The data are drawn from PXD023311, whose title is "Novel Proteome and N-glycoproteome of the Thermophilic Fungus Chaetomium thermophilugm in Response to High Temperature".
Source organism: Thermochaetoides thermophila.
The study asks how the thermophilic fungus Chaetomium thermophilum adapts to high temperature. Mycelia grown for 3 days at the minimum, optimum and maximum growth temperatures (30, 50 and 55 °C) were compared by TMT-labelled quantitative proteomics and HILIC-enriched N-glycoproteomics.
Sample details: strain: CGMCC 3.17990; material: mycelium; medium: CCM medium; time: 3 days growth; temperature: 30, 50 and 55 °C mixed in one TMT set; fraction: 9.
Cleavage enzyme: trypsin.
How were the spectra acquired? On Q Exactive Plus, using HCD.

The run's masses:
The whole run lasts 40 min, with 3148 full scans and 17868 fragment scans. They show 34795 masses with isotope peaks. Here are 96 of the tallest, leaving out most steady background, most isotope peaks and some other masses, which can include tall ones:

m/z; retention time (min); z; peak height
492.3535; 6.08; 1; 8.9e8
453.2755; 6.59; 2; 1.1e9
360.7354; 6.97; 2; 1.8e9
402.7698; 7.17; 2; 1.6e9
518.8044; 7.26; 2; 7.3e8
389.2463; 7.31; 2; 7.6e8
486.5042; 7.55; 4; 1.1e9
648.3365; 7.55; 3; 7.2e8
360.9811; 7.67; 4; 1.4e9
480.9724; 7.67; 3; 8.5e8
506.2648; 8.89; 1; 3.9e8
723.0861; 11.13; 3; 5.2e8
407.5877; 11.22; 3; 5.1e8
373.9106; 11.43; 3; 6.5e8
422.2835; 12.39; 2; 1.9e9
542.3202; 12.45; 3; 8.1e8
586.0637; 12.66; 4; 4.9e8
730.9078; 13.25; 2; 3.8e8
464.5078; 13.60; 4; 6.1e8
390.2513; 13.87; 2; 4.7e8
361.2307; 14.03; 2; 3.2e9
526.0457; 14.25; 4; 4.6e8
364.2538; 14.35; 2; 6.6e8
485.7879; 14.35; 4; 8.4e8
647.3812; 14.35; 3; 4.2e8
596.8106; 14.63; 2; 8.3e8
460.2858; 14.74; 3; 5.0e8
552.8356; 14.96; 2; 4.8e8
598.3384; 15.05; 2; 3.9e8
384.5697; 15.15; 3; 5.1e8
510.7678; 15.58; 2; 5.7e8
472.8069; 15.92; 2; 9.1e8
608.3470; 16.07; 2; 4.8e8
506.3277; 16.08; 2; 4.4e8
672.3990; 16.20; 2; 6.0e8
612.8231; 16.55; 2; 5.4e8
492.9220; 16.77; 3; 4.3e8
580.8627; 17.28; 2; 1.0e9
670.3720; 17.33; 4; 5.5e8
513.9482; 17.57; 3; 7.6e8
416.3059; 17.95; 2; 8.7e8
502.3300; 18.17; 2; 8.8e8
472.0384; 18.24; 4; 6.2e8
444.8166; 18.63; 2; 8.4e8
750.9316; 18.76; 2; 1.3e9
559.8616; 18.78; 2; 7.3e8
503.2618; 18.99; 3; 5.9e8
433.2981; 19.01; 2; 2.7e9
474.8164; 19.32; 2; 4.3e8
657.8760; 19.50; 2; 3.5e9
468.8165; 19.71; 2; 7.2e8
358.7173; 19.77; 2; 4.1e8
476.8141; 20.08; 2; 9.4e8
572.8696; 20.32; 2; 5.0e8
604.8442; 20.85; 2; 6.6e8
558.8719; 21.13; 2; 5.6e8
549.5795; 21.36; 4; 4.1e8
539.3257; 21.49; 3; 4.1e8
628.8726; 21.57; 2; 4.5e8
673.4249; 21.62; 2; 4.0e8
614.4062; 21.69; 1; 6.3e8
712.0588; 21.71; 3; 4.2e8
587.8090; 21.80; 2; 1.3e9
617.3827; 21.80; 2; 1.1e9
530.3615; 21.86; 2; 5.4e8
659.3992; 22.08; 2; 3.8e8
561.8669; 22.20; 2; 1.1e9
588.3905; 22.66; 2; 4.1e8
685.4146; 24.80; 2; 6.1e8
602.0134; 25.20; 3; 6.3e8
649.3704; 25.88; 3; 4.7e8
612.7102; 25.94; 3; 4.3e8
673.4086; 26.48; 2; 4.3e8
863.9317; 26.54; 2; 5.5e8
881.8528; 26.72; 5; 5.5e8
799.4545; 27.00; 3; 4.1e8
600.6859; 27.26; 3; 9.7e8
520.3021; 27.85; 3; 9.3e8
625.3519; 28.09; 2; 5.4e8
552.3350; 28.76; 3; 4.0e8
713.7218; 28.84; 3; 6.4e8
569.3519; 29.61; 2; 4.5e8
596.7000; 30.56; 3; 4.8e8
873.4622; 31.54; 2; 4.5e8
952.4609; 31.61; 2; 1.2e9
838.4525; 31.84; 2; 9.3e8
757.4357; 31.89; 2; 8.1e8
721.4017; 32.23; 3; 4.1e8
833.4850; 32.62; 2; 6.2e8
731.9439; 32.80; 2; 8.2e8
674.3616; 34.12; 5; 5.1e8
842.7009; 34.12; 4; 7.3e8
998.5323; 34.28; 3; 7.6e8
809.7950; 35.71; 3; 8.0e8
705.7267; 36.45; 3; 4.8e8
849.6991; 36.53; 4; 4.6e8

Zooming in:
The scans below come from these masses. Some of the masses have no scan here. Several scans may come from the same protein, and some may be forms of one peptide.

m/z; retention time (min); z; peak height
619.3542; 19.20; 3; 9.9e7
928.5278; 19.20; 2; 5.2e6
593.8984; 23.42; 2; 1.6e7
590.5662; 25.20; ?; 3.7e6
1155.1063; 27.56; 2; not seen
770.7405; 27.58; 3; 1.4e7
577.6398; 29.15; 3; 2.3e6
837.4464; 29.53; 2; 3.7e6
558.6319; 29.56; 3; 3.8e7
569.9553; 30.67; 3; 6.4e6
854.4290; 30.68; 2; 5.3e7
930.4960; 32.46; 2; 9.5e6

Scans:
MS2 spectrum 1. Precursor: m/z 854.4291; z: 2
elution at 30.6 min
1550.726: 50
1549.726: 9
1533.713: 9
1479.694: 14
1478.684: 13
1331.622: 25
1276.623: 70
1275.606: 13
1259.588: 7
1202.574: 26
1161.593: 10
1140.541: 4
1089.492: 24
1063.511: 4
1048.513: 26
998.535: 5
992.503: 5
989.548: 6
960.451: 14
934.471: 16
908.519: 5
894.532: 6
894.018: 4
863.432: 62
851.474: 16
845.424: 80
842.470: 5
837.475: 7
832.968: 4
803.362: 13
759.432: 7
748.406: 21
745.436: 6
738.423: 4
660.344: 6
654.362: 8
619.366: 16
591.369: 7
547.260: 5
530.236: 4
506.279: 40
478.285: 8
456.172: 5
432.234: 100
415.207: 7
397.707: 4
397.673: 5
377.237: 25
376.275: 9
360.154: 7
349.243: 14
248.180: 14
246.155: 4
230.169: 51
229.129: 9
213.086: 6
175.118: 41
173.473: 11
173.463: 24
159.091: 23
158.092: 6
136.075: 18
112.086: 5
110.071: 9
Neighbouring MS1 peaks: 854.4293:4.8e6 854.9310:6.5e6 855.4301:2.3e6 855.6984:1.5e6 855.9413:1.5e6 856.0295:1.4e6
Plausible peptides:
#1 [TMT6plex]-FEIEDANLDWAR	99%
Protein: Methyltransferase-like protein (CTHT_0018290, G0S2S3, Chaetomium thermophilum)
Interpreted peaks:
175.118 → y1
246.155 → y2
432.234 → y3
547.260 → y4
660.344 → y5
845.424 → y7
960.451 → y8
1089.492 → y9
1202.574 → y10
1331.622 → y11
377.237 → b1
506.279 → b2
619.366 → b3
748.406 → b4
863.432 → b5
934.471 → b6
1048.513 → b7
1161.593 → b8
1276.623 → b9
158.092 → y1-NH3
229.129 → y2-NH3
415.207 → y3-NH3
530.236 → y4-NH3
1259.588 → b9-NH3
349.243 → a1
478.285 → a2
591.369 → a3
112.086 → Imm-R-NH3
159.091 → Imm-W
230.169 → tag ion

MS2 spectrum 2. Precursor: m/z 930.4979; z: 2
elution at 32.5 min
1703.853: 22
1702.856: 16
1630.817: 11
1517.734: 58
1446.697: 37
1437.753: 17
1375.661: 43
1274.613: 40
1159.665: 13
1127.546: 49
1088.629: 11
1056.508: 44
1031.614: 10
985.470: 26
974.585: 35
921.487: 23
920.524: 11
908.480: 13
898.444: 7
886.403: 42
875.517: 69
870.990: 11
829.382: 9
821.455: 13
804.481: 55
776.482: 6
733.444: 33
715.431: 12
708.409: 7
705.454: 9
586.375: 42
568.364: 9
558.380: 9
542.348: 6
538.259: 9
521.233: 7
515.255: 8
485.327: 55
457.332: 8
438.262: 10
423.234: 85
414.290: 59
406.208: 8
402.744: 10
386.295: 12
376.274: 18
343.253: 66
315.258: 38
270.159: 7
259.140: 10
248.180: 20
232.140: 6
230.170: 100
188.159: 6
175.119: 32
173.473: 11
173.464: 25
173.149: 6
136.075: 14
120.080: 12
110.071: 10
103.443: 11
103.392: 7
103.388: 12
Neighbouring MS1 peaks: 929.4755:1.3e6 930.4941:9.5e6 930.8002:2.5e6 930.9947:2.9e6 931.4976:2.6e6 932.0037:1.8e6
Plausible peptides:
#1 [TMT6plex]-LAATFAAVGGAYDFTR	99%
Protein: NADH-ubiquinone oxidoreductase-like protein (CTHT_0016630, G0S2B3, Chaetomium thermophilum)
Interpreted peaks:
175.119 → y1
423.234 → y3
538.259 → y4
829.382 → y7
886.403 → y8
985.470 → y9
1056.508 → y10
1127.546 → y11
1274.613 → y12
1375.661 → y13
1446.697 → y14
1517.734 → y15
343.253 → b1
414.290 → b2
485.327 → b3
586.375 → b4
733.444 → b5
804.481 → b6
875.517 → b7
974.585 → b8
1031.614 → b9
1088.629 → b10
1159.665 → b11
1437.753 → b13
259.140 → y2-NH3
406.208 → y3-NH3
521.233 → y4-NH3
568.364 → b4-H2O
715.431 → b5-H2O
315.258 → a1
386.295 → a2
457.332 → a3
558.380 → a4
776.482 → a6
921.487 → prec-H2O 2+
120.080 → Imm-F
136.075 → Imm-Y
230.170 → tag ion

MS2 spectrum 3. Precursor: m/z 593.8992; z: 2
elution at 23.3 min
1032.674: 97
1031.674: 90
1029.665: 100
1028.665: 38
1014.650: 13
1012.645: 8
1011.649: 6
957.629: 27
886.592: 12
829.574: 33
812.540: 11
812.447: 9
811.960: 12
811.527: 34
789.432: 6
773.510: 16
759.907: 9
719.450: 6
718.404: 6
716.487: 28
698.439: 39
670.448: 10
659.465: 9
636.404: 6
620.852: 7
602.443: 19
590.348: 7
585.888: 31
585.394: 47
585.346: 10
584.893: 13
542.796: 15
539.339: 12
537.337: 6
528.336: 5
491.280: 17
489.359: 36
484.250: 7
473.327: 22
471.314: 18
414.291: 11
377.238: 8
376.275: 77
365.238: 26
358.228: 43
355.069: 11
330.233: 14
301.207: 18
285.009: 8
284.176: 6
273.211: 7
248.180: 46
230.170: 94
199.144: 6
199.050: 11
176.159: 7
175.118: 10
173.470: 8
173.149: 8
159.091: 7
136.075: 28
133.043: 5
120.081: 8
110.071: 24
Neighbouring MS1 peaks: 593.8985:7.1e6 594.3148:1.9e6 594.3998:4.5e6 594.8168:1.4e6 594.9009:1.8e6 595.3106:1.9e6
Plausible peptides:
#1 [TMT6plex]-ALNGLIK[TMT6plex]	99%
Protein: Glutathione S-transferase-like protein (CTHT_0011210, G0S0T9, Chaetomium thermophilum)
Interpreted peaks:
376.275 → y1
489.359 → y2
602.443 → y3
659.465 → y4
330.233 → y4 2+
773.510 → y5
886.592 → y6
301.207 → b1
414.291 → b2
528.336 → b3
698.439 → b5
811.527 → b6
273.211 → a1
670.448 → a5
584.893 → prec-H2O 2+
230.170 → tag ion

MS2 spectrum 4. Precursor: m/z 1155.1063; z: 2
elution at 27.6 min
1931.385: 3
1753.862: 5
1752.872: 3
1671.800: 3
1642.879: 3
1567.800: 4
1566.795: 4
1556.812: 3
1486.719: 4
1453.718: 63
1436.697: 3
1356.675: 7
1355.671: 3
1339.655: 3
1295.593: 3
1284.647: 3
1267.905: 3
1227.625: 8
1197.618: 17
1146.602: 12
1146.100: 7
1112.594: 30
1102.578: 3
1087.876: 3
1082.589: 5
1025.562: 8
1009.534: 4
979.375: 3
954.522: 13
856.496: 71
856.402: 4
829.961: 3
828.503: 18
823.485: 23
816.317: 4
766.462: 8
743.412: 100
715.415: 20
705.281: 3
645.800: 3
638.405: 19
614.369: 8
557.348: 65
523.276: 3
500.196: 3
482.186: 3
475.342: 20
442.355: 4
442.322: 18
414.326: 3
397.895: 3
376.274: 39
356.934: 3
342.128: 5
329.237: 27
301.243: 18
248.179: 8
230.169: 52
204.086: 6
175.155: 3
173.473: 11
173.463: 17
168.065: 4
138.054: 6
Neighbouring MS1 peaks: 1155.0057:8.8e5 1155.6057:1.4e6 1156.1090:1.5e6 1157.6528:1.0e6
Plausible peptides:
#1 [TMT6plex]-VLDGEIPEDSAMGQYVK[TMT6plex]	99%
Protein: Methyltransferase-like protein (CTHT_0018290, G0S2S3, Chaetomium thermophilum)
Interpreted peaks:
376.274 → y1
475.342 → y2
638.405 → y3
766.462 → y4
823.485 → y5
954.522 → y6
1025.562 → y7
1112.594 → y8
1227.625 → y9
1453.718 → y11
1566.795 → y12
1752.872 → y14
329.237 → b1
442.322 → b2
557.348 → b3
614.369 → b4
743.412 → b5
856.496 → b6
1082.589 → b8
1197.618 → b9
1284.647 → b10
1486.719 → b12
1671.800 → b14
1436.697 → y11-NH3
301.243 → a1
414.326 → a2
715.415 → a5
828.503 → a6
1146.100 → prec-H2O 2+
1146.602 → prec-NH3 2+
342.128 → internal-PED
500.196 → internal-PEDSA
230.169 → tag ion
1567.800 → y12 13C
1753.862 → y14 13C

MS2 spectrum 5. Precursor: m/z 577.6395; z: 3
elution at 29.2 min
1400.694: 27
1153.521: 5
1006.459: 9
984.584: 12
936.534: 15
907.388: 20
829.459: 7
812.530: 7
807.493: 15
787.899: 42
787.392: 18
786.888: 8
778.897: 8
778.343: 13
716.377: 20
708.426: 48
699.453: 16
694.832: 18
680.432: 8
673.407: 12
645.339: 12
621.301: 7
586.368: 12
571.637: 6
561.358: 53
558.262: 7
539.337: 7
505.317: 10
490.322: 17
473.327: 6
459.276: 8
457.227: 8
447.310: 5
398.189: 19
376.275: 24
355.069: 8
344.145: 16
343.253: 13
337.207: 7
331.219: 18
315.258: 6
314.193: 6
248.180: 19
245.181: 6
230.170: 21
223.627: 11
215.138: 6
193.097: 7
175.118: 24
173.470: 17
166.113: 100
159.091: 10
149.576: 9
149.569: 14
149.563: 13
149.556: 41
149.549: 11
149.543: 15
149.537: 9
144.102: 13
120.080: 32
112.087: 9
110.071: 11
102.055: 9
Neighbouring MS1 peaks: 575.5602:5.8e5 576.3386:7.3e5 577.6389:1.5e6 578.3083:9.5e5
Plausible peptides:
#1 [TMT6plex]-LFAFVEYE[Carbamidomethyl]DRR	50%
#2 [TMT6plex]-LFAFVEYED[Carbamidomethyl]RR	15%
Protein: Pre-mRNA splicing factor (Srp1)-like protein (CTHT_0045250, G0S9B7, Chaetomium thermophilum), if the peptide is right
Interpreted peaks, assuming the first:
175.118 → y1
331.219 → y2
166.113 → y2 2+
223.627 → y3 2+
398.189 → y5 2+
621.301 → y9 2+
694.832 → y10 2+
343.253 → b1
490.322 → b2
561.358 → b3
708.426 → b4
807.493 → b5
936.534 → b6
1400.694 → b9
778.897 → b10 2+
314.193 → y2-NH3
778.343 → y5-NH3
907.388 → y6-NH3
1006.459 → y7-NH3
1153.521 → y8-NH3
315.258 → a1
680.432 → a4
571.637 → prec-H2O 3+
102.055 → Imm-E
112.087 → Imm-R-NH3
120.080 → Imm-F
230.170 → tag ion

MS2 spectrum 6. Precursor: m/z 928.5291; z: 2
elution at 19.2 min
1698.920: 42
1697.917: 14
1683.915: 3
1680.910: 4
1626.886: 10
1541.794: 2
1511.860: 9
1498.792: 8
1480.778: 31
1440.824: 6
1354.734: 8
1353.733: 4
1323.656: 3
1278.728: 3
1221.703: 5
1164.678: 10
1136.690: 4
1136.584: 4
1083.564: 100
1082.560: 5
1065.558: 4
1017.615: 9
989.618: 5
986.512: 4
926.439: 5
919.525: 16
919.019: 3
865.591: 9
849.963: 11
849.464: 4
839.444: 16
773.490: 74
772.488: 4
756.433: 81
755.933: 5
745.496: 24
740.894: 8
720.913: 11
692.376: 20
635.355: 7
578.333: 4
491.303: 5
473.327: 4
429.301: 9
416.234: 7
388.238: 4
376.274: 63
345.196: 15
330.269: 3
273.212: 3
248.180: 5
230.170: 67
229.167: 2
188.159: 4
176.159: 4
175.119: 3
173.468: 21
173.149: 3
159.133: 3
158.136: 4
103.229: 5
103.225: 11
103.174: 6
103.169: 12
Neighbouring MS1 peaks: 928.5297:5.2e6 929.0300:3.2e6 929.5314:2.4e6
Plausible peptides:
#1 [TMT6plex]-DAK[TMT6plex]PFFGGSDK[TMT6plex]	99%
Protein: Glutathione S-transferase-like protein (CTHT_0011210, G0S0T9, Chaetomium thermophilum)
Interpreted peaks:
376.274 → y1
491.303 → y2
578.333 → y3
635.355 → y4
692.376 → y5
839.444 → y6
986.512 → y7
1083.564 → y8
1440.824 → y9
720.913 → y9 2+
1511.860 → y10
756.433 → y10 2+
345.196 → b1
416.234 → b2
773.490 → b3
1017.615 → b5
1164.678 → b6
1221.703 → b7
1278.728 → b8
1480.778 → b10
740.894 → b10 2+
1065.558 → y8-H2O
388.238 → a2
745.496 → a3
989.618 → a5
1136.690 → a6
919.525 → prec-H2O 2+
429.301 → internal-AK[TMT6plex]
230.170 → tag ion

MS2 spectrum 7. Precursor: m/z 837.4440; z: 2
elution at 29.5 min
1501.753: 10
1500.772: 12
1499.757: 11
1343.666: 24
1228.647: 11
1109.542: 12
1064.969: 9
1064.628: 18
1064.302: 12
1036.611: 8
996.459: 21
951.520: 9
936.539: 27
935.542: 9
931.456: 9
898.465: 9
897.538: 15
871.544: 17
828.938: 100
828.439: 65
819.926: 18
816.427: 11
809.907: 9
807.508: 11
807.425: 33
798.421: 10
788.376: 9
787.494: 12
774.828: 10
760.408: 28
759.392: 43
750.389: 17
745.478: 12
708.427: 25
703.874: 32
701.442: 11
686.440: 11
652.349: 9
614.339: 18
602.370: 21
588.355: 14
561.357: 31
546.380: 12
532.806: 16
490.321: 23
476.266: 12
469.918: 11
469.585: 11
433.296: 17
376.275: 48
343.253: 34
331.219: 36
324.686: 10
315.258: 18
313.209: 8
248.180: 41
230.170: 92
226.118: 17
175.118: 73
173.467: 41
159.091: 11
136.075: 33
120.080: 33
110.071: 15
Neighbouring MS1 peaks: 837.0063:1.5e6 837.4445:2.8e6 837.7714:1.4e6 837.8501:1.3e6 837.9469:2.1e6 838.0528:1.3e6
Plausible peptides:
#1 [TMT6plex]-LFAFVEYEDRR	99%
Protein: Pre-mRNA splicing factor (Srp1)-like protein (CTHT_0045250, G0S9B7, Chaetomium thermophilum)
Interpreted peaks:
175.118 → y1
331.219 → y2
343.253 → b1
490.321 → b2
561.357 → b3
708.427 → b4
936.539 → b6
1228.647 → b8
1343.666 → b9
1499.757 → b10
750.389 → b10 2+
313.209 → y2-H2O
315.258 → a1
828.439 → prec-H2O 2+
828.938 → prec-NH3 2+
120.080 → Imm-F
136.075 → Imm-Y
230.170 → tag ion
1500.772 → b10 13C

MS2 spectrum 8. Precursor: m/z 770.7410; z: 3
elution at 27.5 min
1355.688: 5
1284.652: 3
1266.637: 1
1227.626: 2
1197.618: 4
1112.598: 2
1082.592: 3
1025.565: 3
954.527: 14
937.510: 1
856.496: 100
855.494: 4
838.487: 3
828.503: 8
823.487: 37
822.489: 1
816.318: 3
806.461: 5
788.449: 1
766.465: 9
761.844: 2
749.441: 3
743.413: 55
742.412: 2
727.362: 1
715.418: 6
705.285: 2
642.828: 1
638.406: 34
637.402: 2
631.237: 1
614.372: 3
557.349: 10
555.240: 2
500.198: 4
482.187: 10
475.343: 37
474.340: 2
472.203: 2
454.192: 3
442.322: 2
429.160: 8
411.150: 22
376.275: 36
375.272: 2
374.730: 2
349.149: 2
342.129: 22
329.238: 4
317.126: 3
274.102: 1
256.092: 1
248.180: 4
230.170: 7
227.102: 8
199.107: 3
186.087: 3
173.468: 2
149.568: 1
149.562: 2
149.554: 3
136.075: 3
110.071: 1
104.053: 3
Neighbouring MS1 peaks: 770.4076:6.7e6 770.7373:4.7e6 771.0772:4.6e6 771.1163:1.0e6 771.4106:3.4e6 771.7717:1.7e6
Plausible peptides:
#1 [TMT6plex]-VLDGEIPEDSAMGQYVK[TMT6plex] via the M+1 peak	99%
Protein: Methyltransferase-like protein (CTHT_0018290, G0S2S3, Chaetomium thermophilum)
Interpreted peaks:
376.275 → y1
475.343 → y2
638.406 → y3
766.465 → y4
823.487 → y5
954.527 → y6
1025.565 → y7
1112.598 → y8
1227.626 → y9
727.362 → y11 2+
329.238 → b1
442.322 → b2
557.349 → b3
614.372 → b4
743.413 → b5
856.496 → b6
1082.592 → b8
1197.618 → b9
1284.652 → b10
1355.688 → b11
749.441 → y4-NH3
806.461 → y5-NH3
838.487 → b6-H2O
1266.637 → b10-H2O
715.418 → a5
828.503 → a6
186.087 → internal-GQ
199.107 → internal-PE-CO
227.102 → internal-PE
256.092 → internal-DSA-H2O
274.102 → internal-DSA
317.126 → internal-MGQ
342.129 → internal-PED
349.149 → internal-GQY
429.160 → internal-PEDS
500.198 → internal-PEDSA
631.237 → internal-PEDSAM
104.053 → Imm-M
136.075 → Imm-Y
230.170 → tag ion

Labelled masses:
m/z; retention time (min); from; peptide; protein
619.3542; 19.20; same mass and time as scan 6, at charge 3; [TMT6plex]-DAK[TMT6plex]PFFGGSDK[TMT6plex]; Glutathione S-transferase-like protein (G0S0T9)
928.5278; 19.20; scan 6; [TMT6plex]-DAK[TMT6plex]PFFGGSDK[TMT6plex]; Glutathione S-transferase-like protein (G0S0T9)
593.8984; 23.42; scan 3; [TMT6plex]-ALNGLIK[TMT6plex]; Glutathione S-transferase-like protein (G0S0T9)
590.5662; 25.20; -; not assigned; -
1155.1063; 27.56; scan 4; [TMT6plex]-VLDGEIPEDSAMGQYVK[TMT6plex]; Methyltransferase-like protein (G0S2S3)
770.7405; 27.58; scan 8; [TMT6plex]-VLDGEIPEDSAMGQYVK[TMT6plex] via the M+1 peak; Methyltransferase-like protein (G0S2S3)
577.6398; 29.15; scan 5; [TMT6plex]-LFAFVEYE[Carbamidomethyl]DRR (uncertain); Pre-mRNA splicing factor (Srp1)-like protein (G0S9B7), if the peptide is right
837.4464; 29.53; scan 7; [TMT6plex]-LFAFVEYEDRR; Pre-mRNA splicing factor (Srp1)-like protein (G0S9B7)
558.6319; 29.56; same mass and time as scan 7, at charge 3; [TMT6plex]-LFAFVEYEDRR; Pre-mRNA splicing factor (Srp1)-like protein (G0S9B7)
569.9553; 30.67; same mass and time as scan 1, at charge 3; [TMT6plex]-FEIEDANLDWAR; Methyltransferase-like protein (G0S2S3)
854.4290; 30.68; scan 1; [TMT6plex]-FEIEDANLDWAR; Methyltransferase-like protein (G0S2S3)
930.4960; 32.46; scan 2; [TMT6plex]-LAATFAAVGGAYDFTR; NADH-ubiquinone oxidoreductase-like protein (G0S2B3)

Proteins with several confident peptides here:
- Scans 1, 4 and 8: 2 peptides of Methyltransferase-like protein (CTHT_0018290, G0S2S3, Chaetomium thermophilum). These scans cover residues 175-186 and 234-250 of its 368 residues.
- Scans 3 and 6: 2 peptides of Glutathione S-transferase-like protein (CTHT_0011210, G0S0T9, Chaetomium thermophilum). These scans cover residues 135-141 and 149-159 of its 234 residues.